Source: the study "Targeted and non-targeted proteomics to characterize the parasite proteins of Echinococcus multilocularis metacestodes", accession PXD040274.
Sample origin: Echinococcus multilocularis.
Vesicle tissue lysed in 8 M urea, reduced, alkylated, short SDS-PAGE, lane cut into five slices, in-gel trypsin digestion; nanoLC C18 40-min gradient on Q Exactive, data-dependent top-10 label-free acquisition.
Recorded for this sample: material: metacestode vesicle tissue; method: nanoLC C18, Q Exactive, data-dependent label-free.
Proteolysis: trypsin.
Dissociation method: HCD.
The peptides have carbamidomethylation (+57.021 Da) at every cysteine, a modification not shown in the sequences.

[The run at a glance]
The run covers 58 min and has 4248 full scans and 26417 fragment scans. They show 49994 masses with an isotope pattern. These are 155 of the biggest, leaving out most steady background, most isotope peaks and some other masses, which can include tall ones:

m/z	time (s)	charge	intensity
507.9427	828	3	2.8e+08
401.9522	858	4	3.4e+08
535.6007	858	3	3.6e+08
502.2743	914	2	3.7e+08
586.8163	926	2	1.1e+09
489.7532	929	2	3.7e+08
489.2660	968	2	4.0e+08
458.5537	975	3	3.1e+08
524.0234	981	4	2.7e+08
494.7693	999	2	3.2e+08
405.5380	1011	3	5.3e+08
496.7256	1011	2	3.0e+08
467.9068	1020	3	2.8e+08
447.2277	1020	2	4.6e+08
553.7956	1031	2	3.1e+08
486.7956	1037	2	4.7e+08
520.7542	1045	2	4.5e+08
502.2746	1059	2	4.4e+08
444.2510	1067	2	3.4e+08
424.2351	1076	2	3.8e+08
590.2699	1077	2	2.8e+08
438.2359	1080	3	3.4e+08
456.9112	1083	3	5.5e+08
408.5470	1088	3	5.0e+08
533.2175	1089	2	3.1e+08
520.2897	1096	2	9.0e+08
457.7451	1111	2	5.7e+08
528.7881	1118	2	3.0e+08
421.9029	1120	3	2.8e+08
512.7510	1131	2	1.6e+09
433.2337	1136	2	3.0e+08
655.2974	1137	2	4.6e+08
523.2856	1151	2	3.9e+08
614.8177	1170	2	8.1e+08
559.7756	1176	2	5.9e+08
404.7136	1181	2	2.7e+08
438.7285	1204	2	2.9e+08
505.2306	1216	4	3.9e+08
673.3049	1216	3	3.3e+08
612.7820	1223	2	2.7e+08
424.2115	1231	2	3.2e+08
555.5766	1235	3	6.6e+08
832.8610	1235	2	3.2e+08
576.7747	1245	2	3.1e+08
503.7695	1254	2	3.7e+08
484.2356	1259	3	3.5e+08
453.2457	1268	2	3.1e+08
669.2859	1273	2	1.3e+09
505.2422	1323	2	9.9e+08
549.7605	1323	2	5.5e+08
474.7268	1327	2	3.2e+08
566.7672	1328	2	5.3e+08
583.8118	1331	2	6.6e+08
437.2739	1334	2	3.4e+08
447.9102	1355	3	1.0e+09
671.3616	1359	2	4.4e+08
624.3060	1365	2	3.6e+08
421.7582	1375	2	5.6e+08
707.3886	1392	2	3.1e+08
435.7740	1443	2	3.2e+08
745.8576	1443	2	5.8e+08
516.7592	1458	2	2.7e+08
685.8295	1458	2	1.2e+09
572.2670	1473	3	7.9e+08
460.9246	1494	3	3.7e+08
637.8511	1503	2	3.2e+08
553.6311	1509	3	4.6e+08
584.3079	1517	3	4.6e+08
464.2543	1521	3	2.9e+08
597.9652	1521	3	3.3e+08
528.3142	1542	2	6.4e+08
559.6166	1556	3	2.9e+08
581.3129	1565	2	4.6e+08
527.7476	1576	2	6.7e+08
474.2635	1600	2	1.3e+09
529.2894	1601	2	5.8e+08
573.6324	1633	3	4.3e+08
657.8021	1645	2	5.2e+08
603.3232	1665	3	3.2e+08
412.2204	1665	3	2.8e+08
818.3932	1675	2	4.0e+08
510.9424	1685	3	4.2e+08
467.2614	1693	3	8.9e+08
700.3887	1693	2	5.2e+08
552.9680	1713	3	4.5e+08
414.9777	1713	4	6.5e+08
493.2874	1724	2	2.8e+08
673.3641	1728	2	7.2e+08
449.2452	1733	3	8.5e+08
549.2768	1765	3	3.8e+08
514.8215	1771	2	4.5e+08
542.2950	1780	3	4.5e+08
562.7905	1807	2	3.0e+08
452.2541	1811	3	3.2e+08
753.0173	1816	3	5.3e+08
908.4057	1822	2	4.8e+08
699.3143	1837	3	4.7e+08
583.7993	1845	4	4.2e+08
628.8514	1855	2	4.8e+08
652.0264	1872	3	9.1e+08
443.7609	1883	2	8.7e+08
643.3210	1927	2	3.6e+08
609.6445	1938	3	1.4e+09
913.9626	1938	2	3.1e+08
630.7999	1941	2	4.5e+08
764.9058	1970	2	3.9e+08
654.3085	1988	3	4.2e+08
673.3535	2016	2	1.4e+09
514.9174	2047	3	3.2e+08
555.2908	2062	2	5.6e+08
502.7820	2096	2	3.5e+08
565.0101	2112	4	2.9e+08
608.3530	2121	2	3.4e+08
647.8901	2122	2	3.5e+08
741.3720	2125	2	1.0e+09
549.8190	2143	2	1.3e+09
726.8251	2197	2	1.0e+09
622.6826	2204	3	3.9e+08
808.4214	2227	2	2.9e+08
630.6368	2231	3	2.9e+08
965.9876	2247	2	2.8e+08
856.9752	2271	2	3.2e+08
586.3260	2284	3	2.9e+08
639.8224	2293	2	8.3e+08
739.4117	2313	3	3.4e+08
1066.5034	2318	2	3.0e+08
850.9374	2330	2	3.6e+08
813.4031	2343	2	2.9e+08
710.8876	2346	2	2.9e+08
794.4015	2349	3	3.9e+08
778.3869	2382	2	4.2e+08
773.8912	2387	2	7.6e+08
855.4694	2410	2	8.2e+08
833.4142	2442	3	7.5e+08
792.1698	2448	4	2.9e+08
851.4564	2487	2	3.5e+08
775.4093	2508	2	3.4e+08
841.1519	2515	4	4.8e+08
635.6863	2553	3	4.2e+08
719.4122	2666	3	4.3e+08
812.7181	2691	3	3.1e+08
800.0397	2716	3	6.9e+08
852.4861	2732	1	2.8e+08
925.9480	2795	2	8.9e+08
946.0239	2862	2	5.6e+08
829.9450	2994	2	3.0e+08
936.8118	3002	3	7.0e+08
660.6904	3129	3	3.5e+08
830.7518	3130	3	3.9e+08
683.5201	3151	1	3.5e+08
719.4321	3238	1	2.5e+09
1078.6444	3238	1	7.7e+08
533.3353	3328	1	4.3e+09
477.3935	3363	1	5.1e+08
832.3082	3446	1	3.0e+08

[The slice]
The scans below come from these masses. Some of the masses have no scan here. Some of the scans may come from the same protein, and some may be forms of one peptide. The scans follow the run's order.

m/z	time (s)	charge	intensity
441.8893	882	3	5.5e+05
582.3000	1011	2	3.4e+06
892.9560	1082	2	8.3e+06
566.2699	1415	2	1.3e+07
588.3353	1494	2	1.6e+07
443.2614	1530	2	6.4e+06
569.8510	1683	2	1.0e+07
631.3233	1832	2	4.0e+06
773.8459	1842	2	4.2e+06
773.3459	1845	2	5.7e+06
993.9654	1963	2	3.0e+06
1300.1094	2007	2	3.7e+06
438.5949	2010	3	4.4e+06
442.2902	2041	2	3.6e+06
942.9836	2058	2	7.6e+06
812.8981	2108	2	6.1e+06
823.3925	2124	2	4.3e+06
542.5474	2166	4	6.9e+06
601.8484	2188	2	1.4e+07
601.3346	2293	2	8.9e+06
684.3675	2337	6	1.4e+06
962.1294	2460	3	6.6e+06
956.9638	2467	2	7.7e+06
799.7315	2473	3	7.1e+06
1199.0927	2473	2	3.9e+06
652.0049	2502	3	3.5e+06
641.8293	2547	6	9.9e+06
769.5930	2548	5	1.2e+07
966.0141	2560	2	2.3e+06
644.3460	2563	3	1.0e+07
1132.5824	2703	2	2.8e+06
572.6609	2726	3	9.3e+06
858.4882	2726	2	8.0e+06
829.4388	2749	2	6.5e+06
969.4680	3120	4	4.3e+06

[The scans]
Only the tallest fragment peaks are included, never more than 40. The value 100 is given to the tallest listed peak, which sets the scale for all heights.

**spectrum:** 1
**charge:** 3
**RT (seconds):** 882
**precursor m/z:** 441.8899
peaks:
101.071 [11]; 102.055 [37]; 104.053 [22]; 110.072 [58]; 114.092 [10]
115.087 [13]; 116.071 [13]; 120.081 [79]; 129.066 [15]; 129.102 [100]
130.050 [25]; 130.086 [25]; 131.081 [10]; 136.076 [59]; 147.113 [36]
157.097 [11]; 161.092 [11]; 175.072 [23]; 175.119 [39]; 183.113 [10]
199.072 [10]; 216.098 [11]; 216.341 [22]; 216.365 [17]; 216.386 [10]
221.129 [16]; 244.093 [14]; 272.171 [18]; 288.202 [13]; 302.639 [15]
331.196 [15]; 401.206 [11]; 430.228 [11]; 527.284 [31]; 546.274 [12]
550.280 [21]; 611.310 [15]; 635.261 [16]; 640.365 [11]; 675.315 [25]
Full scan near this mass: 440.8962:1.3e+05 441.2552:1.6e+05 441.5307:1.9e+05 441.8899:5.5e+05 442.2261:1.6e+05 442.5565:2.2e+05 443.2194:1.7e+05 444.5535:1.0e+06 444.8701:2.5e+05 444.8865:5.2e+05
Ion assignments: 147.113: y1, 550.280: y5, 546.274: b4, 675.315: b5, 129.102: y1-H2O, 130.086: y1-NH3, 116.071: y2-NH3²⁺, 331.196: y3-H2O, 102.055: imm E, 104.053: imm M
Proposed peptides:
  M(ox)RIEEVNSTTK [90%]

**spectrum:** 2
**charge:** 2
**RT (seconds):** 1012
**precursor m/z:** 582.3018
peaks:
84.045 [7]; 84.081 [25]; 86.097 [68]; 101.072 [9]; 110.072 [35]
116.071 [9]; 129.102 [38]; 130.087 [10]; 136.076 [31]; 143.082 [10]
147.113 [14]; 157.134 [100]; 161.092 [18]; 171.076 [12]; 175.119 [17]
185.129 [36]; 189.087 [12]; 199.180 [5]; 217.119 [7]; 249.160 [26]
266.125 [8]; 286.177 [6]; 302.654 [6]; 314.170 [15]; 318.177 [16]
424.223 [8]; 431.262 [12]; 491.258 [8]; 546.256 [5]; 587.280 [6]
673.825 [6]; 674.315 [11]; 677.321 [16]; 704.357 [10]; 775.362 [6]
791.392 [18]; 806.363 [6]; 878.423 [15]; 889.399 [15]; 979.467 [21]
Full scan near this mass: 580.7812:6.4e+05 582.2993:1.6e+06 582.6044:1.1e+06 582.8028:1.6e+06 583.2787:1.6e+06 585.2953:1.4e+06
Ion assignments: 147.113: y1, 318.177: y3, 431.262: y4, 704.357: y7, 791.392: y8, 878.423: y9, 979.467: y10, 185.129: b2, 286.177: b3, 129.102: y1-H2O, 130.087: y1-NH3, 157.134: a2, 161.092: int(TS-CO), 171.076: int(TS-H2O), 189.087: int(TS), 84.045: imm E-H2O, 84.081: imm K-NH3, 86.097: imm L/I
Proposed peptides:
  AITSSGSELGNK [99%]
Probably co-isolated: YINTSGPEER (2+, m/z 583.28): 175.119: y1, 587.280: y5, 674.315: y6, 775.362: y7, 889.399: y8

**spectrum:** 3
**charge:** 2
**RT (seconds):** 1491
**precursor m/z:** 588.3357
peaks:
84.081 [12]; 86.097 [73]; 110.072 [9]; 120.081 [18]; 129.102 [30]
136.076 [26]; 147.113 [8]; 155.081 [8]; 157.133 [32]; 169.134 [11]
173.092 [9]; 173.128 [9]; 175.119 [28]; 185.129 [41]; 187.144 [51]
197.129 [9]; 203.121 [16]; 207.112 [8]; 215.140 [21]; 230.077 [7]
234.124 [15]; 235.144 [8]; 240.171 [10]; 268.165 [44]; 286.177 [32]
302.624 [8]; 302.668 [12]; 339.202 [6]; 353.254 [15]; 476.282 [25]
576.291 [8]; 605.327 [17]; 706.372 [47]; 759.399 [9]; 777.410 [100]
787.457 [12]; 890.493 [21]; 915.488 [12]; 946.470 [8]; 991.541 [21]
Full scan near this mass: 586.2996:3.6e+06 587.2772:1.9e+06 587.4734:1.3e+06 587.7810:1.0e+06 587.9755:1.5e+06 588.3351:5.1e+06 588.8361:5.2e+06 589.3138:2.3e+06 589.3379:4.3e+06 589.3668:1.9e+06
Ion assignments: 175.119: y1, 476.282: y4, 605.327: y5, 706.372: y6, 777.410: y7, 890.493: y8, 991.541: y9, 185.129: b2, 286.177: b3, 759.399: y7-H2O, 268.165: b3-H2O, 157.133: a2, 155.081: int(AT-H2O), 173.092: int(AT), 187.144: int(TI-CO), 197.129: int(TI-H2O), 215.140: int(TI), 86.097: imm L/I
Proposed peptides:
  LATIATESTLR [99%]

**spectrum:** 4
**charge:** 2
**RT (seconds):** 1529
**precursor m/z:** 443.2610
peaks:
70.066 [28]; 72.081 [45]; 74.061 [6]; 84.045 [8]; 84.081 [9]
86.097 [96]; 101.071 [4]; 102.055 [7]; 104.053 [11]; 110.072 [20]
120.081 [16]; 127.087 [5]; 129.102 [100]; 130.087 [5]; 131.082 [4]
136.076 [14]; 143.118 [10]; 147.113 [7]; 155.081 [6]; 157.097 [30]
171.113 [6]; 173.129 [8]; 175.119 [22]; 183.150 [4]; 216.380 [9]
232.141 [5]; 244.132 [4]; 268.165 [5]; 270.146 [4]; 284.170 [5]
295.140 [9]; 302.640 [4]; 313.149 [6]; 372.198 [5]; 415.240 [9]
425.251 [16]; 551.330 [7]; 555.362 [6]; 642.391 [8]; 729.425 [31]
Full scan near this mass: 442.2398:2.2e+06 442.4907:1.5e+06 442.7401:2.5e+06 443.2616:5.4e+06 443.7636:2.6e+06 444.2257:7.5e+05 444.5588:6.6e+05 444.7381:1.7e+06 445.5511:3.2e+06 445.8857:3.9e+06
Ion assignments: 175.119: y1, 555.362: y5, 642.391: y6, 729.425: y7, 157.097: b2, 244.132: b3, 425.251: y4-NH3, 313.149: b4-H2O, 129.102: a2, 127.087: int(PG-CO), 143.118: int(GL-CO), 155.081: int(PG), 171.113: int(GL), 268.165: int(IPG), 70.066: imm P, 72.081: imm V, 86.097: imm L/I
Proposed peptides:
  GVSSIPGLR [99%]

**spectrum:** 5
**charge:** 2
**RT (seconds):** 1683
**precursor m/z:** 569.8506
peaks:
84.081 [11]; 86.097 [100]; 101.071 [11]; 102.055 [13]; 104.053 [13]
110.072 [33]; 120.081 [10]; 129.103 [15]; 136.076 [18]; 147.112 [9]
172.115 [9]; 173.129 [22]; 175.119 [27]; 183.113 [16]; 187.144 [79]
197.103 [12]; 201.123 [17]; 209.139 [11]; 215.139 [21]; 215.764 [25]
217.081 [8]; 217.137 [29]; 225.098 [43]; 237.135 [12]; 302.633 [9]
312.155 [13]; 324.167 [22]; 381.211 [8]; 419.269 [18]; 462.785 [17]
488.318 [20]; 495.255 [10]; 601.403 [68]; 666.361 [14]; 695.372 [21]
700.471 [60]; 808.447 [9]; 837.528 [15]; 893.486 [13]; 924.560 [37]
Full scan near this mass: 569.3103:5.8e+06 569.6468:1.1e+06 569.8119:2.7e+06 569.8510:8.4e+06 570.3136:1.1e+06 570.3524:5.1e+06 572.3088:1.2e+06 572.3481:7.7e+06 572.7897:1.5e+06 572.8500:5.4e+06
Ion assignments: 175.119: y1, 488.318: y4, 601.403: y5, 700.471: y6, 837.528: y7, 419.269: y7²⁺, 924.560: y8, 462.785: y8²⁺, 215.139: b2, 187.144: a2, 173.129: int(IS-CO), 183.113: int(IS-H2O), 197.103: int(SH-CO), 201.123: int(IS), 209.139: int(HV-CO), 225.098: int(SH), 237.135: int(HV), 324.167: int(SHV), 86.097: imm L/I, 110.072: imm H
Proposed peptides:
  TISHVIISLR [99%]

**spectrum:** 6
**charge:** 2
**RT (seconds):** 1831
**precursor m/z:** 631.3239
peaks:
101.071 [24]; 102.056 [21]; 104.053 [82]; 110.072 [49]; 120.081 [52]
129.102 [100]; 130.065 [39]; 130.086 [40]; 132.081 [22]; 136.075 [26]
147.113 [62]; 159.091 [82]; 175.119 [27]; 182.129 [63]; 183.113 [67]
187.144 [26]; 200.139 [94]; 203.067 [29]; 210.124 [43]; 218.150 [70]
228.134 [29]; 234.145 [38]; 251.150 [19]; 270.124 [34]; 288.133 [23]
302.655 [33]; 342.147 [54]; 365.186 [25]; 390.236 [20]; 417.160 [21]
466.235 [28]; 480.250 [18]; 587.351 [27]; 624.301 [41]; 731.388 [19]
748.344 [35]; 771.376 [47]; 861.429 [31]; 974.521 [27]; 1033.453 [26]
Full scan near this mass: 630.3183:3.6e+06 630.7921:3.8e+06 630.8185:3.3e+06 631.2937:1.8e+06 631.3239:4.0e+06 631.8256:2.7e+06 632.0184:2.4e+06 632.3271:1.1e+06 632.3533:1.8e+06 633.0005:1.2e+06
Ion assignments: 147.113: y1, 218.150: y2, 390.236: y4, 748.344: y7, 861.429: y8, 974.521: y9, 288.133: b2, 129.102: y1-H2O, 130.086: y1-NH3, 200.139: y2-H2O, 270.124: b2-H2O, 417.160: int(DETA), 102.056: imm E, 159.091: imm W
Proposed peptides:
  WTLLNDETAAK [99%]
Probably co-isolated: QVMMFSATMSK (2+, m/z 630.79): 228.134: b2, 234.145: y2, 365.186: y3, 466.235: y4, 624.301: y6, 1033.453: y9

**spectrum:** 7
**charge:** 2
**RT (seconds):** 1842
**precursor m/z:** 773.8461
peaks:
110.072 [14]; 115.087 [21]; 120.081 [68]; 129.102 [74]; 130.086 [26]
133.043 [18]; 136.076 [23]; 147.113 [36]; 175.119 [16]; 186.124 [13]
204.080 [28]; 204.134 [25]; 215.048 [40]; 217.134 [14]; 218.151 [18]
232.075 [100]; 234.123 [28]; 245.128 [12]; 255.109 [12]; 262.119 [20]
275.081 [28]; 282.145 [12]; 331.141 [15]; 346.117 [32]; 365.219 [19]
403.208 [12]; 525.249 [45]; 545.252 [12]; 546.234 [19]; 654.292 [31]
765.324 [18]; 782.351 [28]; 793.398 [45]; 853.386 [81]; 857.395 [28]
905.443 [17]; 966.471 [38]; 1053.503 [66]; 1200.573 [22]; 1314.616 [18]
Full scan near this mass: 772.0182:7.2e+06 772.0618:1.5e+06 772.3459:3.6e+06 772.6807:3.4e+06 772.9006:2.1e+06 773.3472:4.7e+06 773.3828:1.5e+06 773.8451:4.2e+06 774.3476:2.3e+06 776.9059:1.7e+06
Ion assignments: 147.113: y1, 218.151: y2, 365.219: y3, 525.249: y4, 654.292: y5, 782.351: y6, 853.386: y7, 966.471: y8, 1053.503: y9, 1200.573: y10, 1314.616: y11, 232.075: b2, 346.117: b3, 129.102: y1-H2O, 130.086: y1-NH3, 765.324: y6-NH3, 204.080: a2, 234.123: int(NF-CO), 262.119: int(NF), 275.081: int(CN), 120.081: imm F, 133.043: imm C(cam)
Proposed peptides:
  ACNFSLAQECFAK with an M+1 precursor [99%]

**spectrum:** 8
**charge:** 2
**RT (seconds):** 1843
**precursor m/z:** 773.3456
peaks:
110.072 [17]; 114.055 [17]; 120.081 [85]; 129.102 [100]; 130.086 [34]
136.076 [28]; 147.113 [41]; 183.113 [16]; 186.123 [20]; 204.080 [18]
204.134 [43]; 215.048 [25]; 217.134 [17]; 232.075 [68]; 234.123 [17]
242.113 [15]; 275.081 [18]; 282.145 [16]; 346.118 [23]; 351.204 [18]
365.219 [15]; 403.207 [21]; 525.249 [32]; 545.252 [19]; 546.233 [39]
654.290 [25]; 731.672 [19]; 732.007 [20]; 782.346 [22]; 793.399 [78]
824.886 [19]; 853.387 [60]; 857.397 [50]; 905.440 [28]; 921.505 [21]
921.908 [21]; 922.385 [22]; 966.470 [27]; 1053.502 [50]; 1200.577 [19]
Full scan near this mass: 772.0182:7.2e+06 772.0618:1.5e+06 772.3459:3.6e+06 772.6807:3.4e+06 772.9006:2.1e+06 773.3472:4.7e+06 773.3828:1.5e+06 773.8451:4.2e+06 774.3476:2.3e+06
Ion assignments: 147.113: y1, 365.219: y3, 525.249: y4, 654.290: y5, 782.346: y6, 853.387: y7, 966.470: y8, 1053.502: y9, 1200.577: y10, 232.075: b2, 346.118: b3, 129.102: y1-H2O, 130.086: y1-NH3, 204.080: a2, 275.081: int(CN), 120.081: imm F
Proposed peptides:
  ACNFSLAQECFAK [99%]

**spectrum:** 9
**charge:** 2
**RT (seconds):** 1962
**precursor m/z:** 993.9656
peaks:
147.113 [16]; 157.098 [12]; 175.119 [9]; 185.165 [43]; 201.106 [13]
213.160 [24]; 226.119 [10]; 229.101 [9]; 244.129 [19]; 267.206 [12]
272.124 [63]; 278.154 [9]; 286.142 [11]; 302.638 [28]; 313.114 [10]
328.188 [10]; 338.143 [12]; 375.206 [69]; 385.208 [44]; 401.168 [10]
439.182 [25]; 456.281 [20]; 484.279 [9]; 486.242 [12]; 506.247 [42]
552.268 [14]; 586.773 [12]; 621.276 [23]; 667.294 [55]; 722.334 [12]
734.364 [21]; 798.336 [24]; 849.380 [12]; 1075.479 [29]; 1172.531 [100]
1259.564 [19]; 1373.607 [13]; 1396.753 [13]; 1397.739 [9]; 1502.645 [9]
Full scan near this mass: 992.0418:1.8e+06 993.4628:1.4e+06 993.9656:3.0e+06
Ion assignments: 147.113: y1, 278.154: y2, 375.206: y3, 506.247: y4, 621.276: y5, 734.364: y6, 849.380: y7, 1075.479: y9, 1172.531: y10, 586.773: y10²⁺, 1259.564: y11, 1373.607: y12, 1502.645: y13, 213.160: b2, 328.188: b3, 385.208: b4, 484.279: b5, 185.165: a2, 456.281: a5, 157.098: int(GV), 201.106: int(MP-CO), 229.101: int(MP), 272.124: int(VDG), 286.142: int(GVE), 401.168: int(DGVE), 439.182: int(PPED), 552.268: int(PPEDI), 667.294: int(PPEDID)
Proposed peptides:
  LVDGVENSPPEDIDMPMK with an M+1 precursor [99%]

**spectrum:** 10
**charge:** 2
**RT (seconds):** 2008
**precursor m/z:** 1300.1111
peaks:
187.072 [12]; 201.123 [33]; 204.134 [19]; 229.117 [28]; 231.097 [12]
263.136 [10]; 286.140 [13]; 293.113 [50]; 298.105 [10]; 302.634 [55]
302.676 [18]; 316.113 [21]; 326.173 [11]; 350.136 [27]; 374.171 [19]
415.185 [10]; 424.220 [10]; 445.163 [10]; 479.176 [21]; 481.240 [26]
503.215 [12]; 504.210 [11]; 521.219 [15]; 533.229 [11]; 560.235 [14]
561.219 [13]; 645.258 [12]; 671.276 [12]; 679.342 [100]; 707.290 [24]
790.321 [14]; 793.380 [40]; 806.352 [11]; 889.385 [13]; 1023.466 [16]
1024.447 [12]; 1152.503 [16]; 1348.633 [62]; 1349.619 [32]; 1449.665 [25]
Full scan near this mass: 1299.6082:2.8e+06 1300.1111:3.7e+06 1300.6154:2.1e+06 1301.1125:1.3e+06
Ion assignments: 204.134: y2, 424.220: y4, 481.240: y5, 679.342: y7, 793.380: y8, 1023.466: y10, 1152.503: y11, 1348.633: y13, 1449.665: y14, 229.117: b2, 521.219: b4, 707.290: b6, 806.352: b7, 374.171: b3-H2O, 503.215: b4-H2O, 560.235: b5-H2O, 889.385: b8-H2O, 201.123: a2, 187.072: int(EG), 231.097: int(TE), 263.136: int(VY), 286.140: int(GEV), 293.113: int(YE), 298.105: int(EGE-H2O), 316.113: int(EGE), 350.136: int(YEG), 479.176: int(YEGE)
Proposed peptides:
  EVYEGEVTELTPVETENPTGGYGK with an M+1 precursor [99%]

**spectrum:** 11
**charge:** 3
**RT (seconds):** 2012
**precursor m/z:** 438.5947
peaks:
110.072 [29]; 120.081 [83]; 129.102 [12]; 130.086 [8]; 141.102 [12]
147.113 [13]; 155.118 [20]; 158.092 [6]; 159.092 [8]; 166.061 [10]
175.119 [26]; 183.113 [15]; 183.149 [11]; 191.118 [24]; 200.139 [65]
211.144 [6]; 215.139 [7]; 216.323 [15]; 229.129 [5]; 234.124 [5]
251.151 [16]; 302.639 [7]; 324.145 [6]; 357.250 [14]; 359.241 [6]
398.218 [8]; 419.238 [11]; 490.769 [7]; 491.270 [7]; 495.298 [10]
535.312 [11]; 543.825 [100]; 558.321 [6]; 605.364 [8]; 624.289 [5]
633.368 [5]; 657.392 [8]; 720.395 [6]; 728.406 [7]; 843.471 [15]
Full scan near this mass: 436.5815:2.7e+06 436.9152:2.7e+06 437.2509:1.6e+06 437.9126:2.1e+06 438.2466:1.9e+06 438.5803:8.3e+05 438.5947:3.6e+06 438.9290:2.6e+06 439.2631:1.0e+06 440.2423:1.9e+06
Ion assignments: 175.119: y1, 359.241: y3, 495.298: y8²⁺, 543.825: y9²⁺, 158.092: y1-NH3, 229.129: y2-NH3, 535.312: y9-NH3²⁺, 200.139: a2, 657.392: precursor²⁺, 183.149: int(IP-CO), 211.144: int(IP), 728.406: int(PLRDFV), 120.081: imm F
Proposed peptides:
  NIPLRDFVIAR [99%]

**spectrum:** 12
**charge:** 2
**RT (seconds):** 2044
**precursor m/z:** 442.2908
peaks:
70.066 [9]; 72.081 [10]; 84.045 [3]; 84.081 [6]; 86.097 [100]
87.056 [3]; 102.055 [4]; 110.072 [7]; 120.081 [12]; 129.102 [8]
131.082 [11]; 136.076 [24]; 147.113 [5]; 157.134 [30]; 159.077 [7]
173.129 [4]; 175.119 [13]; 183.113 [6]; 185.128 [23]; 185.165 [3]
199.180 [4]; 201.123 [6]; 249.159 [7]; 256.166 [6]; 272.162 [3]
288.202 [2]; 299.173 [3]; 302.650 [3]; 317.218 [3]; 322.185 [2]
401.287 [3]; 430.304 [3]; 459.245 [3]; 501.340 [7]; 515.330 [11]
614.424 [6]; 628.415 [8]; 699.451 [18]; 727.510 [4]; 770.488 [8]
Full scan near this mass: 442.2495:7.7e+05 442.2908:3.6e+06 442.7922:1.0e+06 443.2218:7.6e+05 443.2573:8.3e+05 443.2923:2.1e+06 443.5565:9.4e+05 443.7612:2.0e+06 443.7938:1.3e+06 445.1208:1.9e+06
Ion assignments: 175.119: y1, 288.202: y2, 401.287: y3, 515.330: y4, 628.415: y5, 699.451: y6, 770.488: y7, 185.128: b2, 256.166: b3, 157.134: a2, 299.173: int(ALN), 86.097: imm L/I, 87.056: imm N
Proposed peptides:
  LAALNLLR [99%]

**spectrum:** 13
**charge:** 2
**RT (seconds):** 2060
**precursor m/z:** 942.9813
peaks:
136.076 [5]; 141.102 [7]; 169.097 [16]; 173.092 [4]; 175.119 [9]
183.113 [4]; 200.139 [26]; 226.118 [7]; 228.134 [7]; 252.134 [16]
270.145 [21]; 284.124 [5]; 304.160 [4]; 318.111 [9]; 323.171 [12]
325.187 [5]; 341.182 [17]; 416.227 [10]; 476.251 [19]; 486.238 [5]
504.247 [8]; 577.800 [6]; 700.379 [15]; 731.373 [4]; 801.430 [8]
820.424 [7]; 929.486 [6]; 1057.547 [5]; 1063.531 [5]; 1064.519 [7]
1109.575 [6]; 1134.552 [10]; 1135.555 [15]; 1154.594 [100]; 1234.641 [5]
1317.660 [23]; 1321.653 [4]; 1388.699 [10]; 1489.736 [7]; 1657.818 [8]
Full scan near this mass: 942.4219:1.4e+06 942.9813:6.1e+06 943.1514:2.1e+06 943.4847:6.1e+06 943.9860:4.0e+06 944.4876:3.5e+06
Ion assignments: 175.119: y1, 304.160: y2, 700.379: y5, 801.430: y6, 929.486: y7, 1057.547: y8, 1154.594: y9, 577.800: y9²⁺, 1317.660: y10, 1388.699: y11, 1489.736: y12, 1657.818: y14, 228.134: b2, 325.187: b3, 731.373: b7, 820.424: y14-H2O²⁺, 200.139: a2, 141.102: int(PA-CO), 169.097: int(PA), 173.092: int(AT), 226.118: int(PQ), 252.134: int(PAT-H2O), 270.145: int(PAT), 341.182: int(PATA), 504.247: int(PATAY), 136.076: imm Y
Proposed peptides:
  NLPATAYPQQTPLWER [99%]

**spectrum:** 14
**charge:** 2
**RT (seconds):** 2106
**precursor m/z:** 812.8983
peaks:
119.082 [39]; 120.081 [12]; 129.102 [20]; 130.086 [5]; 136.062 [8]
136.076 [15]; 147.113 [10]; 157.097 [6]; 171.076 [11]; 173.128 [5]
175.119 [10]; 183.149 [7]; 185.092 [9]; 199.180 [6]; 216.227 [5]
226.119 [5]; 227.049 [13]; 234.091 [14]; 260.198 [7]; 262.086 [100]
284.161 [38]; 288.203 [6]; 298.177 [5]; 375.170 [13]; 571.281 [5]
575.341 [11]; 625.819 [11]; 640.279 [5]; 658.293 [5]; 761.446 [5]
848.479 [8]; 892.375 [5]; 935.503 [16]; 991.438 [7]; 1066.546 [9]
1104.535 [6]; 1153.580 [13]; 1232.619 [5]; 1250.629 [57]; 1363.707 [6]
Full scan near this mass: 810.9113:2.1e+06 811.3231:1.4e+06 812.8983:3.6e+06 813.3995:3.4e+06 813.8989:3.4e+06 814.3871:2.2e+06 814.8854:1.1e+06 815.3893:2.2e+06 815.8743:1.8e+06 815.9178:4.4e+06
Ion assignments: 147.113: y1, 260.198: y2, 575.341: y5, 761.446: y7, 848.479: y8, 935.503: y9, 1066.546: y10, 1153.580: y11, 1250.629: y12, 625.819: y12²⁺, 1363.707: y13, 262.086: b2, 375.170: b3, 129.102: y1-H2O, 130.086: y1-NH3, 1232.619: y12-H2O, 234.091: a2, 157.097: int(PS-CO), 185.092: int(PS), 298.177: int(LPS)
Proposed peptides:
  TCLPSMSSSVSEVLK [99%]

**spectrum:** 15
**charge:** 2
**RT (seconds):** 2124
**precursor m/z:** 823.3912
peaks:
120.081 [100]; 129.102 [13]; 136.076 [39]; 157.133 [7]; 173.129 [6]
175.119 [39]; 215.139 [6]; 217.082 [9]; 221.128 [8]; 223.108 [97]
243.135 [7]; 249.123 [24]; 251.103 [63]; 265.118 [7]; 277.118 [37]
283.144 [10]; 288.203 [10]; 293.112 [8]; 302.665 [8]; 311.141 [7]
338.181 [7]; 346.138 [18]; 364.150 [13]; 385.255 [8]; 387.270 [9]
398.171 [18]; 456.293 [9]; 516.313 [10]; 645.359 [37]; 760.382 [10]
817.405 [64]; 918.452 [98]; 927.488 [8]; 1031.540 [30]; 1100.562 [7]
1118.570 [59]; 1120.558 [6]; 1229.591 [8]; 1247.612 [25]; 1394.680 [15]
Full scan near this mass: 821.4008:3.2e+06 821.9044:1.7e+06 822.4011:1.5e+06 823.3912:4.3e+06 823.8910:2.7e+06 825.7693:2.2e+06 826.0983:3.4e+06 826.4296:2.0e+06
Ion assignments: 175.119: y1, 288.203: y2, 387.270: y3, 516.313: y4, 645.359: y5, 760.382: y6, 817.405: y7, 918.452: y8, 1031.540: y9, 1118.570: y10, 1247.612: y11, 1394.680: y12, 251.103: b2, 398.171: b3, 1100.562: y10-H2O, 1229.591: y11-H2O, 223.108: a2, 215.139: int(LT), 217.082: int(ES), 249.123: int(FE-CO), 277.118: int(FE), 283.144: int(YF-CO), 311.141: int(YF), 346.138: int(FES-H2O), 364.150: int(FES), 120.081: imm F, 136.076: imm Y
Proposed peptides:
  SYFESLTGDEEVIR with an M+1 precursor [99%]

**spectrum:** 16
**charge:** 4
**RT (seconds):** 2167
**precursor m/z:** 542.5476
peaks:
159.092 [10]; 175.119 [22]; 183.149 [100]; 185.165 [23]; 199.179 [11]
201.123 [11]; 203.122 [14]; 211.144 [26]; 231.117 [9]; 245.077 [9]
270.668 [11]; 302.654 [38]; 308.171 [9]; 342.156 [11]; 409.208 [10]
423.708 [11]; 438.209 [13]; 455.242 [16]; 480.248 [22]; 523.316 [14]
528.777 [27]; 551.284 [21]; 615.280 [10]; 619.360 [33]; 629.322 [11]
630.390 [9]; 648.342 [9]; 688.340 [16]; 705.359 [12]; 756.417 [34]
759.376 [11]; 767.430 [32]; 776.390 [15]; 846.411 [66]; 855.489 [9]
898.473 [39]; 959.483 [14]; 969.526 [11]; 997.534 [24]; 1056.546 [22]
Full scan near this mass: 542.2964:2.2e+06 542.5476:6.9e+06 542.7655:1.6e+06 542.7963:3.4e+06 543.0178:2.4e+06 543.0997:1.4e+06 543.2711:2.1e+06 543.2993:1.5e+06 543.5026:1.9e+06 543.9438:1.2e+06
Ion assignments: 409.208: y3, 480.248: y4, 551.284: y5, 688.340: y6, 759.376: y7, 846.411: y8, 423.708: y8²⁺, 1056.546: y10, 528.777: y10²⁺, 767.430: b7, 898.473: b8, 997.534: b9, 183.149: int(IP-CO), 201.123: int(IS), 203.122: int(MV-CO), 211.144: int(IP), 231.117: int(MV)
Proposed peptides:
  LGIKEPEMVIPISAHAAFDK with an M+1 precursor [99%]

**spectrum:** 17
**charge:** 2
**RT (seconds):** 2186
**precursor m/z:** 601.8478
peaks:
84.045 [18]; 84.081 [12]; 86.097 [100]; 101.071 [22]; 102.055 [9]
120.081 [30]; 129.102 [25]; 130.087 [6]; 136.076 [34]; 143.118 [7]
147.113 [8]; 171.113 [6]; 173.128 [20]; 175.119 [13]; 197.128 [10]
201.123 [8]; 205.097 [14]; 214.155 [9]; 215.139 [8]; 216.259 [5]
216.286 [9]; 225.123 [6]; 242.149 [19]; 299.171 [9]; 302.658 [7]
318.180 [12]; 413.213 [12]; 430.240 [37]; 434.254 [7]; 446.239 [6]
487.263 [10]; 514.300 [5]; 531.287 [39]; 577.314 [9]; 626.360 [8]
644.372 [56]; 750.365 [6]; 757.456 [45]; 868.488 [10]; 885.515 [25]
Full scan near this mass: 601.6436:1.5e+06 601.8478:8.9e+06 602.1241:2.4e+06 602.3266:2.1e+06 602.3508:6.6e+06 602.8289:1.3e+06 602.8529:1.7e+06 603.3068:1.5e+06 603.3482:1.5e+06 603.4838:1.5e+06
Ion assignments: 175.119: y1, 430.240: y4, 531.287: y5, 644.372: y6, 757.456: y7, 885.515: y8, 205.097: b2, 318.180: b3, 446.239: b4, 413.213: y4-NH3, 626.360: y6-H2O, 868.488: y8-NH3, 434.254: y8-H2O²⁺, 143.118: int(GI-CO), 171.113: int(GI), 197.128: int(LT-H2O), 214.155: int(IQ-CO), 215.139: int(LT), 242.149: int(IQ), 299.171: int(GIQ), 84.045: imm Q-NH3, 86.097: imm L/I, 101.071: imm Q, 120.081: imm F
Proposed peptides:
  FGIQLLTPASR [99%]

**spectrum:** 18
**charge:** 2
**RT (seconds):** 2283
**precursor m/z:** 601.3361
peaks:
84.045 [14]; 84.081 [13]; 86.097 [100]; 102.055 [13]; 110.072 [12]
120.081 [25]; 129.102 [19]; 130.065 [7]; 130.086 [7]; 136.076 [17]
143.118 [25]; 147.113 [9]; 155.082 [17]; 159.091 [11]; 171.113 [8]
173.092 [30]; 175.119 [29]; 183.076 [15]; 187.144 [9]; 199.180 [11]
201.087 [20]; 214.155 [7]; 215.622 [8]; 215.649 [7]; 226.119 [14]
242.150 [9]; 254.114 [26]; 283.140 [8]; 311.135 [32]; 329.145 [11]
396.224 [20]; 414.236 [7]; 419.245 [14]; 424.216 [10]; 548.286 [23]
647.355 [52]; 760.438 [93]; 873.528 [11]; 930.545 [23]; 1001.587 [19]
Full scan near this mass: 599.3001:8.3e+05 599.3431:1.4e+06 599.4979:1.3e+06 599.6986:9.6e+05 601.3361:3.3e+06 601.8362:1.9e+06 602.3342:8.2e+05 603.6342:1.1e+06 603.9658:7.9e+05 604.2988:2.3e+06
Ion assignments: 175.119: y1, 419.245: y3, 548.286: y4, 647.355: y5, 760.438: y6, 873.528: y7, 930.545: y8, 1001.587: y9, 201.087: b2, 329.145: b4, 183.076: b2-H2O, 254.114: b3-H2O, 311.135: b4-H2O, 424.216: b5-H2O, 102.055: a1, 173.092: a2, 143.118: int(GI-CO), 171.113: int(GI), 242.150: int(AGI), 84.045: imm E-H2O, 86.097: imm L/I
Proposed peptides:
  EAAGIIVEMIR [99%]

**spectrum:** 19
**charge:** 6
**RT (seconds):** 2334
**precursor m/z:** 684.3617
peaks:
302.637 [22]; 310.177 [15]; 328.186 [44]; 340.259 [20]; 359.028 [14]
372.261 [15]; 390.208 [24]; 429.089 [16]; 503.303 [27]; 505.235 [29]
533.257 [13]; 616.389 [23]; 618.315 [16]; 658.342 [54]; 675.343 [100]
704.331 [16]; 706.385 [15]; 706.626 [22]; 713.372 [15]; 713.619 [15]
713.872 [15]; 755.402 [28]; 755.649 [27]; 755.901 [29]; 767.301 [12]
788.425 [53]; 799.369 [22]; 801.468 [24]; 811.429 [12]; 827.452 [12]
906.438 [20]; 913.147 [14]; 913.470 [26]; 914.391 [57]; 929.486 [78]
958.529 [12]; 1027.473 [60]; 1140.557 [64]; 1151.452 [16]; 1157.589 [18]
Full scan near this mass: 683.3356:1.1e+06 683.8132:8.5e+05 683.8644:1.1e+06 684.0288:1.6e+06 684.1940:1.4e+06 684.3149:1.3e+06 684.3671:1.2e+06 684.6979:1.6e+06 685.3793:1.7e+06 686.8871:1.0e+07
Ion assignments: 372.261: y3, 503.303: y4, 616.389: y5, 801.468: y7, 827.452: b7, 913.147: b25³⁺
Proposed peptides:
  KKEVVQDVTLHDLDIANARPQGGHDIVSMMGQLMKPK with an M+2 precursor [55%]
  something unlisted [45%]

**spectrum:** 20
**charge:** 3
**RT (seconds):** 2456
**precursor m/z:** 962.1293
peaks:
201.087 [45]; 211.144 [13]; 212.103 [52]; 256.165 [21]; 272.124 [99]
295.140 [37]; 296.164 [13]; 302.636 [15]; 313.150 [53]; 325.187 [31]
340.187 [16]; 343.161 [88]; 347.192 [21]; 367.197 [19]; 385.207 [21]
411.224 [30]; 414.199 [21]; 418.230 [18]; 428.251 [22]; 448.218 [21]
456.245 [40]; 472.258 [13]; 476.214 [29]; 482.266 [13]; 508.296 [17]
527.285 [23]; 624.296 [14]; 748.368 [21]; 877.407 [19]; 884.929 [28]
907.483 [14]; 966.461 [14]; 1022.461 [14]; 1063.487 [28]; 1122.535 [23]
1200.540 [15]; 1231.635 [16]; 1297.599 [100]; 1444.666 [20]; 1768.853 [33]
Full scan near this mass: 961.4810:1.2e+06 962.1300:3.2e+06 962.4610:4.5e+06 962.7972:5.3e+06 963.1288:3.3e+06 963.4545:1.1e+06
Ion assignments: 347.192: y3, 418.230: y4, 748.368: y7, 877.407: y8, 1063.487: y9, 1200.540: y10, 1297.599: y11, 1444.666: y12, 1768.853: y15, 884.929: y15²⁺, 966.461: y16²⁺, 1122.535: y19²⁺, 272.124: b3, 343.161: b4, 456.245: b5, 527.285: b6, 624.296: b7-NH3, 428.251: a5, 201.087: int(AE), 212.103: int(NP), 256.165: int(ALA), 295.140: int(PSQ-H2O), 313.150: int(PSQ), 325.187: int(PNL), 385.207: int(AEAL), 472.258: int(PNLF), 476.214: int(PSQY)
Proposed peptides:
  AAEALANPSQYPNLFPHWEGCLAAEK [98%]

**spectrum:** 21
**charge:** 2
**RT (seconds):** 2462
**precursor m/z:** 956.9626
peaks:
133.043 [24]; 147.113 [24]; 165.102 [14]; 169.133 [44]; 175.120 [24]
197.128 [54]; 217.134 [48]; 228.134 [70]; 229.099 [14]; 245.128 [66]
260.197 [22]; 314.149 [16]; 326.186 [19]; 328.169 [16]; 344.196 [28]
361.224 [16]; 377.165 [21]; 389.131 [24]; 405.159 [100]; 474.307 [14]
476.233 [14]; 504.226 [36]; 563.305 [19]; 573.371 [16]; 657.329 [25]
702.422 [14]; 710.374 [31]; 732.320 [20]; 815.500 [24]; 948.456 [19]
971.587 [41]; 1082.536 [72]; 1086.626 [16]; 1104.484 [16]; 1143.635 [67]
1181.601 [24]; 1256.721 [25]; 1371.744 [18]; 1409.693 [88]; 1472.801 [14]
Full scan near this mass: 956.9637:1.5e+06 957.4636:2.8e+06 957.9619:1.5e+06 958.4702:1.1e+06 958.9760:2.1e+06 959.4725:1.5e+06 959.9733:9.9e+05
Ion assignments: 147.113: y1, 260.197: y2, 563.305: y5, 710.374: y6, 1082.536: y10, 1181.601: y11, 1409.693: y13, 197.128: b2, 344.196: b3, 504.226: b4, 732.320: b6, 1104.484: b10, 326.186: b3-H2O, 169.133: a2, 476.233: a4, 948.456: precursor-NH3²⁺, 217.134: int(PF-CO), 229.099: int(PM), 245.128: int(PF), 328.169: int(PMV), 389.131: int(CPM), 405.159: int(PFC), 133.043: imm C(cam)
Proposed peptides:
  VPFCPMVGSEVFSSEIK [99%]

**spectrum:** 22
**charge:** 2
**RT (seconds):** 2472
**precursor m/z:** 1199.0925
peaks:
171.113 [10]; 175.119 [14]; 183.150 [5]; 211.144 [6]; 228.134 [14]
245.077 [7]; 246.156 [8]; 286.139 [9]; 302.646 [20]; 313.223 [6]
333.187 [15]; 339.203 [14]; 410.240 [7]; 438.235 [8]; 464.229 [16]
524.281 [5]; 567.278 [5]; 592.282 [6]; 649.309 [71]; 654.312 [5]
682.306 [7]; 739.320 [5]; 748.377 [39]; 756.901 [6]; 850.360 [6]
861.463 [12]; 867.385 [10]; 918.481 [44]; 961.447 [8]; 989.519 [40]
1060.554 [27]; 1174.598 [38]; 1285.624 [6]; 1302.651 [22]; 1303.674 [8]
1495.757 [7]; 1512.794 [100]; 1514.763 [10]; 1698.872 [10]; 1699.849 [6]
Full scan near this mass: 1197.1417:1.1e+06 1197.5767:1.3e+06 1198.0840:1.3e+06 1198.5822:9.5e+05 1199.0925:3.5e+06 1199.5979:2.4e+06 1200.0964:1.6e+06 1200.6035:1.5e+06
Ion assignments: 175.119: y1, 246.156: y2, 333.187: y3, 464.229: y4, 592.282: y5, 649.309: y6, 748.377: y7, 861.463: y8, 918.481: y9, 989.519: y10, 1060.554: y11, 1174.598: y12, 1302.651: y13, 1512.794: y15, 756.901: y15²⁺, 1698.872: y17, 171.113: b2, 228.134: b3, 1285.624: y13-NH3, 1495.757: y15-NH3, 438.235: b5-H2O, 567.278: b6-H2O, 682.306: b7-NH3, 739.320: b8-NH3, 867.385: b9-H2O, 183.150: int(PL-CO), 211.144: int(PL), 245.077: int(DE), 286.139: int(GLD), 339.203: int(PLQ), 524.281: int(PLQNA)
Proposed peptides:
  GLGLDENGEPLQNAAGLVGQMSAR [99%]

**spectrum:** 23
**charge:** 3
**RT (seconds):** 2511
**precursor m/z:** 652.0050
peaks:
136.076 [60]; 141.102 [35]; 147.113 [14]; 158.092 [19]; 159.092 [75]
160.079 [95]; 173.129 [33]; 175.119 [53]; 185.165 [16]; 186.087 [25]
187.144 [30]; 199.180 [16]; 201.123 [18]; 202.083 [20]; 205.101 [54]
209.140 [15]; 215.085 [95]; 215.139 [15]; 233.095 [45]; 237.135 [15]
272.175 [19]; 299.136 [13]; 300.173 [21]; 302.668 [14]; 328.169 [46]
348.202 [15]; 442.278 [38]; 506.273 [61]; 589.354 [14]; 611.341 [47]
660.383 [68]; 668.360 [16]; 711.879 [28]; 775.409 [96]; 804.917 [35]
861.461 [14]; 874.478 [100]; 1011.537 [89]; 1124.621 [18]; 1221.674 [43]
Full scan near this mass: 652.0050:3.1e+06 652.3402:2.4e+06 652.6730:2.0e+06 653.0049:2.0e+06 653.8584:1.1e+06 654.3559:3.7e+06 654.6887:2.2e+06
Ion assignments: 175.119: y1, 442.278: y4, 660.383: y6, 775.409: y7, 874.478: y8, 1011.537: y9, 506.273: y9²⁺, 1124.621: y10, 1221.674: y11, 611.341: y11²⁺, 668.360: y12²⁺, 711.879: y13²⁺, 804.917: y14²⁺, 861.461: y15²⁺, 233.095: b2, 158.092: y1-NH3, 215.085: b2-H2O, 328.169: b3-H2O, 205.101: a2, 187.144: int(TL-CO), 202.083: int(SN), 209.140: int(HV-CO), 215.139: int(TL), 237.135: int(HV), 272.175: int(LW-CO), 299.136: int(SNP), 300.173: int(LW), 348.202: int(PLH), 159.092: imm W
Proposed peptides:
  MTLWSNPLHVDAFPAVR [99%]

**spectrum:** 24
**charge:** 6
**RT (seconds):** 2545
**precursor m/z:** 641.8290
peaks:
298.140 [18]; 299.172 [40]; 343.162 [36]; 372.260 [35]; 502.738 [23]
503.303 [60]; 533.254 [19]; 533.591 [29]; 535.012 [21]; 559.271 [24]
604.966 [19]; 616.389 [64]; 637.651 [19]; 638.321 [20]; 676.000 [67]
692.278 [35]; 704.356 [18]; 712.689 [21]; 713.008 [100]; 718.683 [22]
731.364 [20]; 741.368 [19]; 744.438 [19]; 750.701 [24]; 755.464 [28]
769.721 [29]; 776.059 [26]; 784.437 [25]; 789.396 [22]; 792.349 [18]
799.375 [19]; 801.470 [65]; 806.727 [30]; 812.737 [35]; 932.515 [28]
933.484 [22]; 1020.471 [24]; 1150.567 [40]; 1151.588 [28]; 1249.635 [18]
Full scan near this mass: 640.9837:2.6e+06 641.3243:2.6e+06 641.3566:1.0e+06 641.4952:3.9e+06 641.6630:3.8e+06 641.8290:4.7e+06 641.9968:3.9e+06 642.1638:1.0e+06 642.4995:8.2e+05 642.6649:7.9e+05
Ion assignments: 372.260: y3, 503.303: y4, 616.389: y5, 744.438: y6, 801.470: y7, 932.515: y8, 1150.567: y10, 1249.635: b11, 789.396: b22³⁺, 784.437: y7-NH3, 638.321: precursor-H2O⁶⁺, 299.172: int(IAN), 343.162: int(VQD)
Proposed peptides:
  EVVQDVTLHDLDIANARPQGGHDIVSMMGQLMKPK with an M+3 precursor [75%]
  EVVQDVTLHDLDIAN(deam)ARPQGGHDIVSMMGQLMKPK with an M+2 precursor [10%]
  something unlisted [15%]

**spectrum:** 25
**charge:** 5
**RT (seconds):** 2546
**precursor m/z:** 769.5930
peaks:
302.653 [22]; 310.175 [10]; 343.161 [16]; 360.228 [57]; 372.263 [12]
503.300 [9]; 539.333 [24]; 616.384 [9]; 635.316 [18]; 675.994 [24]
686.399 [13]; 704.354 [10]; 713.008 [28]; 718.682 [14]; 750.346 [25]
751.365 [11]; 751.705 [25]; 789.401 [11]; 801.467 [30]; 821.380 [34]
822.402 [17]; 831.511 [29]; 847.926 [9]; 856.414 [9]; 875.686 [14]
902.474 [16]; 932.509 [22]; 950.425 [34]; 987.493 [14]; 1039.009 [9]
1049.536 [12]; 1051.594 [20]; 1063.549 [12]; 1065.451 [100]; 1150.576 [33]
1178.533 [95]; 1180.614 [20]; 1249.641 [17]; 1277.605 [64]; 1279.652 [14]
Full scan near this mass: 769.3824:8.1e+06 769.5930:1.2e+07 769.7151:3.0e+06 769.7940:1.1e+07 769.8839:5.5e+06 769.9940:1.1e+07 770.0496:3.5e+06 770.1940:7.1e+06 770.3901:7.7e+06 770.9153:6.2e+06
Ion assignments: 372.263: y3, 503.300: y4, 616.384: y5, 801.467: y7, 932.509: y8, 1063.549: y9, 1150.576: y10, 1249.641: b11, 789.401: b22³⁺, 856.414: y16-NH3²⁺, 310.175: b3-H2O, 1049.536: b19-NH3²⁺
Proposed peptides:
  EVVQDVTLHDLDIANARPQGGHDIVSMMGQLMKPK with an M+1 precursor [80%]
  something unlisted [20%]

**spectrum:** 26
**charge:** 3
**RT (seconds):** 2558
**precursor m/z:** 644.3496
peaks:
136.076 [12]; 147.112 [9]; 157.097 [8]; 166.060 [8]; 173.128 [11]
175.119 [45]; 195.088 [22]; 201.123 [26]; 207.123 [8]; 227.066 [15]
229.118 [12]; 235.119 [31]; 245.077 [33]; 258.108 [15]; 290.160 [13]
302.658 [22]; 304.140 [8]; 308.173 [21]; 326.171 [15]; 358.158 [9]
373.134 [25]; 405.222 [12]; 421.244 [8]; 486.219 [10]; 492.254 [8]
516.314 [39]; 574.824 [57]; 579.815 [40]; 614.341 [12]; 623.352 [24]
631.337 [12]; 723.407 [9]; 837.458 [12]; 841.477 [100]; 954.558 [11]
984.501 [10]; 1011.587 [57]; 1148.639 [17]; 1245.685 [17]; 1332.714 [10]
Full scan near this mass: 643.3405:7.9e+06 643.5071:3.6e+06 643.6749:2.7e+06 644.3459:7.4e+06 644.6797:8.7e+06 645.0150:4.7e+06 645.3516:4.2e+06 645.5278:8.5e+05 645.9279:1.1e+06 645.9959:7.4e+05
Ion assignments: 175.119: y1, 516.314: y4, 631.337: y5, 841.477: y7, 421.244: y7²⁺, 954.558: y8, 1011.587: y9, 1148.639: y10, 574.824: y10²⁺, 1245.685: y11, 623.352: y11²⁺, 1332.714: y12, 723.407: y13²⁺, 837.458: y15²⁺, 258.108: b3, 373.134: b4, 486.219: b5, 614.341: y11-H2O²⁺, 173.128: int(IS-CO), 195.088: int(HG), 201.123: int(IS), 207.123: int(PH-CO), 227.066: int(ED-H2O), 229.118: int(DI), 235.119: int(PH), 245.077: int(ED), 308.173: int(HGL), 326.171: int(PLD), 358.158: int(EDI), 405.222: int(PHGL)
Proposed peptides:
  GAEDIISPHGLPLDLLDR [90%]

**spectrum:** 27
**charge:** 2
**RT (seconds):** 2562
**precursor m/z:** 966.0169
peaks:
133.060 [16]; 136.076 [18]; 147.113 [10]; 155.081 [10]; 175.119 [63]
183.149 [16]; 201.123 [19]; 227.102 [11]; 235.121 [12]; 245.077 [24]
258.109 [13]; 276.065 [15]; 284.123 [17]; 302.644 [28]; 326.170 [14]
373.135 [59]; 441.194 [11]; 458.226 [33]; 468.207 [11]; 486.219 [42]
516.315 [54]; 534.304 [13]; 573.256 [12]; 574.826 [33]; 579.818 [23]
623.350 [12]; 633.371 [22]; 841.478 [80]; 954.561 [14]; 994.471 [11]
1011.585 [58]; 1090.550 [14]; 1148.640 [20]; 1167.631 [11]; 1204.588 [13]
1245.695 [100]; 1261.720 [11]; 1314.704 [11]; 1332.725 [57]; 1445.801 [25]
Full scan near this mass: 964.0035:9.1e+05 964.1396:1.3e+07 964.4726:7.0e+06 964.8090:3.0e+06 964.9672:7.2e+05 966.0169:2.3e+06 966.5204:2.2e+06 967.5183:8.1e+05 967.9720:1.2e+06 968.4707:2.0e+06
Same neutral mass as scan 26, in a different charge state and at about the same time. Shared peaks include scan 26's y7, y8, y9, y10, y10²⁺, y11, y11²⁺ and y12.
Ion assignments: 175.119: y1, 516.315: y4, 841.478: y7, 954.561: y8, 1011.585: y9, 1148.640: y10, 574.826: y10²⁺, 1245.695: y11, 623.350: y11²⁺, 1332.725: y12, 1445.801: y13, 258.109: b3, 373.135: b4, 486.219: b5, 1090.550: b11, 1314.704: y12-H2O, 468.207: b5-H2O, 458.226: a5, 201.123: int(IS), 235.121: int(PH), 245.077: int(ED), 326.170: int(PLD)
Proposed peptides:
  GAEDIISPHGLPLDLLDR [99%]

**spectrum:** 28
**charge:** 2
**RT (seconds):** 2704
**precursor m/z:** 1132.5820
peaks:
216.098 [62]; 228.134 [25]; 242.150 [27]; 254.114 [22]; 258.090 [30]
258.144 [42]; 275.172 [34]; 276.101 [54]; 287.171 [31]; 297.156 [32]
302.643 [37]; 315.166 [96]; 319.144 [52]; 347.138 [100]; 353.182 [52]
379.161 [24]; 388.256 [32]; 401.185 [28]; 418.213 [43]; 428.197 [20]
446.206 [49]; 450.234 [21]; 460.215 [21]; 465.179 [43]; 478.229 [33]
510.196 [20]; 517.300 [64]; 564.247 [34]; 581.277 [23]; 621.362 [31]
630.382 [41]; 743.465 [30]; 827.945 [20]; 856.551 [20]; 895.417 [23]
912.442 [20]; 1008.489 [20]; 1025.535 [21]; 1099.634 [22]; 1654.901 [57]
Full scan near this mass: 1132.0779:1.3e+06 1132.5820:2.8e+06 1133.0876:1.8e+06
Ion assignments: 275.172: y2, 388.256: y3, 517.300: y4, 630.382: y5, 743.465: y6, 856.551: y7, 1099.634: y9, 1654.901: y15, 276.101: b3, 347.138: b4, 446.206: b5, 258.144: y2-NH3, 258.090: b3-H2O, 428.197: b5-H2O, 319.144: a4, 418.213: a5, 216.098: int(SGA), 228.134: int(LN), 242.150: int(IQ), 315.166: int(SGAV)
Proposed peptides:
  MSGAVYPSNSGLNELLIEIQK with an M+1 precursor [99%]

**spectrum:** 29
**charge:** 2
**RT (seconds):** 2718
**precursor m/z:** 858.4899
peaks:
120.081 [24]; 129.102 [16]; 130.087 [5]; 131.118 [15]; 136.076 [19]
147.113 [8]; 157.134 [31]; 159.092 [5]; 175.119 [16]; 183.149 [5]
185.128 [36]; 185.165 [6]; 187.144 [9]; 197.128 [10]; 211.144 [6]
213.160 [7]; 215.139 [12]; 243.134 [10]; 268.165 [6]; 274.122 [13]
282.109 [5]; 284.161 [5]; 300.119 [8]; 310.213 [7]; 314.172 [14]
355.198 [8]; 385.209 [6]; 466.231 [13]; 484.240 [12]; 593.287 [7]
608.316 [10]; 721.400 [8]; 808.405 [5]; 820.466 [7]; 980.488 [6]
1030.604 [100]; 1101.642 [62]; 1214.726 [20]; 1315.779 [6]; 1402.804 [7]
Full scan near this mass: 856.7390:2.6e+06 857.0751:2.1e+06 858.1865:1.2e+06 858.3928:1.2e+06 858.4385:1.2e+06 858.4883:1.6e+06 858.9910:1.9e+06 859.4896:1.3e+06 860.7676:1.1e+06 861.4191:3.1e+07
Ion assignments: 175.119: y1, 608.316: y5, 721.400: y6, 820.466: y7, 1030.604: y9, 1101.642: y10, 1214.726: y11, 1315.779: y12, 1402.804: y13, 185.128: b2, 314.172: b3, 484.240: b5-H2O, 157.134: a2, 183.149: int(PI-CO), 185.165: int(IV-CO), 187.144: int(TI-CO), 197.128: int(TI-H2O), 211.144: int(PI), 213.160: int(IV), 215.139: int(TI), 243.134: int(LE), 310.213: int(PIV), 120.081: imm F
Proposed peptides:
  ALESTIAPIVIFATNR [99%]

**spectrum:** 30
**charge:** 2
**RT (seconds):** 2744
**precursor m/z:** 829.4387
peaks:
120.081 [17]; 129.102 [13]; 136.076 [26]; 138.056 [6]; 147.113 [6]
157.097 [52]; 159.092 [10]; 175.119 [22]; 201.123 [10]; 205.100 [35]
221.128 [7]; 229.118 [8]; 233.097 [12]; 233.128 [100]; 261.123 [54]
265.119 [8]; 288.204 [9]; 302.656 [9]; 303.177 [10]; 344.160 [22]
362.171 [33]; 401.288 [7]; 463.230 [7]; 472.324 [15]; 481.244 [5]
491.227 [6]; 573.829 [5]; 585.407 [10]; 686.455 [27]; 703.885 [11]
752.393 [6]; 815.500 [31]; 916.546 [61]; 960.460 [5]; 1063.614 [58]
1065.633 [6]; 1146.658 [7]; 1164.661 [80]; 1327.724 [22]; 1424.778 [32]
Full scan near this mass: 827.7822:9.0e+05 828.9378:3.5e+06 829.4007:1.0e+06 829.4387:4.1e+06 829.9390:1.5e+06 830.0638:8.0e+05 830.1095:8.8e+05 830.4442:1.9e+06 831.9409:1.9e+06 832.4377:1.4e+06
Ion assignments: 175.119: y1, 288.204: y2, 401.288: y3, 472.324: y4, 585.407: y5, 686.455: y6, 815.500: y7, 916.546: y8, 1063.614: y9, 1164.661: y10, 1327.724: y11, 1424.778: y12, 233.097: b2, 1146.658: y10-H2O, 573.829: y10-H2O²⁺, 703.885: y12-H2O²⁺, 205.100: a2, 233.128: int(PY-CO), 261.123: int(PY), 265.119: int(YT), 344.160: int(PYT-H2O), 362.171: int(PYT), 120.081: imm F, 136.076: imm Y
Proposed peptides:
  TMPYTFTETLAILR with an M+1 precursor [99%]

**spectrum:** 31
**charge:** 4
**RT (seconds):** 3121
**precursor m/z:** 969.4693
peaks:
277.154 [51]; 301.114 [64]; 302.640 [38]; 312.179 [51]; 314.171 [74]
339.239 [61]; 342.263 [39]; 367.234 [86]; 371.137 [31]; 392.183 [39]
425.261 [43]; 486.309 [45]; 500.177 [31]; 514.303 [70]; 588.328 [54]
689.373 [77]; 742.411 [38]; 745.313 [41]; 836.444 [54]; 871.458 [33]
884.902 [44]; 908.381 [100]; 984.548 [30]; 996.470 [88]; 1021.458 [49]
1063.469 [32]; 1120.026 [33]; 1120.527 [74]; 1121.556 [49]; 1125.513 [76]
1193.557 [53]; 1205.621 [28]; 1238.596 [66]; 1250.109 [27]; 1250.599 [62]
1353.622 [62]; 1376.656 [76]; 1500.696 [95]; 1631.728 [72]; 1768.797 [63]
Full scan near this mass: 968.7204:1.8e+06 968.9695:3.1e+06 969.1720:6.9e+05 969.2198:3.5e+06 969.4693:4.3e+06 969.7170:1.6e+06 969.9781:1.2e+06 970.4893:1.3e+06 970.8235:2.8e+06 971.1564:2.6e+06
Ion assignments: 312.179: y2, 425.261: y3, 588.328: y4, 689.373: y5, 836.444: y6, 996.470: y7, 1125.513: y8, 1238.596: y9, 1353.622: y10, 1500.696: y11, 1631.728: y12, 1768.797: y13, 884.902: y13²⁺, 1063.469: y16²⁺, 1120.026: y17²⁺, 1193.557: y18²⁺, 1250.109: y19²⁺, 1376.656: y22²⁺, 277.154: b2, 392.183: b3, 908.381: b8, 1021.458: b9, 1120.527: b10, 301.114: int(DQG), 314.171: int(AEL), 367.234: int(LVPG), 514.303: int(PGVLF)
Proposed peptides:
  YIDQGMAELVPGVLFIDEIHMFDIECFTYLHR with an M+3 precursor [99%]

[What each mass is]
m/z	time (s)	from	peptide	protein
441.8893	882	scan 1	M(ox)RIEEVNSTTK	RuvB-like helicase (A0A068YF01)
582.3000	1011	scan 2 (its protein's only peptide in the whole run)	AITSSGSELGNK	Adenylate kinase 2 mitochondrial (A0A068XXP8) (rests on one peptide)
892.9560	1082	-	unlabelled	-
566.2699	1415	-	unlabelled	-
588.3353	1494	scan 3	LATIATESTLR	RuvB-like helicase (A0A068YF01)
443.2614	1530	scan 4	GVSSIPGLR	sphinganine-1-phosphate aldolase (A0A068Y9K9)
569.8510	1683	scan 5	TISHVIISLR	RuvB-like helicase (A0A068YF01)
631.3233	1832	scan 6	WTLLNDETAAK	26S proteasome non-ATPase regulatory subunit 5 (A0A087W0V3)
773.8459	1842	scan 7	ACNFSLAQECFAK with an M+1 precursor	Beta'-coat protein (A0A087W284)
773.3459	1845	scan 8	ACNFSLAQECFAK	Beta'-coat protein (A0A087W284)
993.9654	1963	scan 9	LVDGVENSPPEDIDMPMK with an M+1 precursor	26S proteasome non-ATPase regulatory subunit 5 (A0A087W0V3)
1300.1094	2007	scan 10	EVYEGEVTELTPVETENPTGGYGK with an M+1 precursor	RuvB-like helicase (A0A068YF01)
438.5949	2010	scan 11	NIPLRDFVIAR	26S proteasome non-ATPase regulatory subunit 5 (A0A087W0V3)
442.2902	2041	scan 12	LAALNLLR	26S proteasome non-ATPase regulatory subunit 5 (A0A087W0V3)
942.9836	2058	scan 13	NLPATAYPQQTPLWER	Beta'-coat protein (A0A087W284)
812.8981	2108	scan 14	TCLPSMSSSVSEVLK	sphinganine-1-phosphate aldolase (A0A068Y9K9)
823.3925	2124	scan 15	SYFESLTGDEEVIR with an M+1 precursor	26S proteasome non-ATPase regulatory subunit 5 (A0A087W0V3)
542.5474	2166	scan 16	LGIKEPEMVIPISAHAAFDK with an M+1 precursor	sphinganine-1-phosphate aldolase (A0A068Y9K9)
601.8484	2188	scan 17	FGIQLLTPASR	RuvB-like helicase (A0A068YF01)
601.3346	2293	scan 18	EAAGIIVEMIR	RuvB-like helicase (A0A068YF01)
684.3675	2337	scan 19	KKEVVQDVTLHDLDIANARPQGGHDIVSMMGQLMKPK with an M+2 precursor (uncertain)	RuvB-like helicase (A0A068YF01), if the peptide is right
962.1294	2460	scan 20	AAEALANPSQYPNLFPHWEGCLAAEK	Beta'-coat protein (A0A087W284)
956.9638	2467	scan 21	VPFCPMVGSEVFSSEIK	RuvB-like helicase (A0A068YF01)
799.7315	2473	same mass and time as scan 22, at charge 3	GLGLDENGEPLQNAAGLVGQMSAR	RuvB-like helicase (A0A068YF01)
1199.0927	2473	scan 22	GLGLDENGEPLQNAAGLVGQMSAR	RuvB-like helicase (A0A068YF01)
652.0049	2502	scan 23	MTLWSNPLHVDAFPAVR	sphinganine-1-phosphate aldolase (A0A068Y9K9)
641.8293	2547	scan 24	EVVQDVTLHDLDIANARPQGGHDIVSMMGQLMKPK with an M+3 precursor (uncertain)	RuvB-like helicase (A0A068YF01)
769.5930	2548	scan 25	EVVQDVTLHDLDIANARPQGGHDIVSMMGQLMKPK with an M+1 precursor (uncertain)	RuvB-like helicase (A0A068YF01), if the peptide is right
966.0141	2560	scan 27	GAEDIISPHGLPLDLLDR	RuvB-like helicase (A0A068YF01)
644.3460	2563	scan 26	GAEDIISPHGLPLDLLDR	RuvB-like helicase (A0A068YF01)
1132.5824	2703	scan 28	MSGAVYPSNSGLNELLIEIQK with an M+1 precursor	sphinganine-1-phosphate aldolase (A0A068Y9K9)
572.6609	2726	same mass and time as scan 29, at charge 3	ALESTIAPIVIFATNR	RuvB-like helicase (A0A068YF01)
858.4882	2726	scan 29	ALESTIAPIVIFATNR	RuvB-like helicase (A0A068YF01)
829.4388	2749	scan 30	TMPYTFTETLAILR with an M+1 precursor	RuvB-like helicase (A0A068YF01)
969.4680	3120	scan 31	YIDQGMAELVPGVLFIDEIHMFDIECFTYLHR with an M+3 precursor	RuvB-like helicase (A0A068YF01)

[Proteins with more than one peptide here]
- Scans 1, 3, 5, 10, 17, 18, 21, 22, 24, 26, 27, 29, 30 and 31: 13 peptides of RuvB-like helicase (EmuJ_000851100, A0A068YF01). These scans cover residues 1-11, 23-57, 91-107, 129-162, 233-267, 286-333, 340-357, 363-376 and 394-415 of its 456 residues. Scans 19 and 25 may belong here too.
- Scans 4, 14, 16, 23 and 28: 5 peptides of sphinganine-1-phosphate aldolase (A0A068Y9K9). These scans cover residues 94-108, 126-163, 209-228 and 414-422 of its 543 residues.
- Scans 6, 9, 11, 12 and 15: 5 peptides of 26S proteasome non-ATPase regulatory subunit 5 (EmuJ_000214100, A0A087W0V3). These scans cover residues 95-123, 147-160, 401-408 and 471-481 of its 511 residues.
- Scans 7, 8, 13 and 20: 3 peptides of Beta'-coat protein (EmuJ_000262400, A0A087W284). These scans cover residues 711-723, 815-840 and 851-866 of its 1079 residues.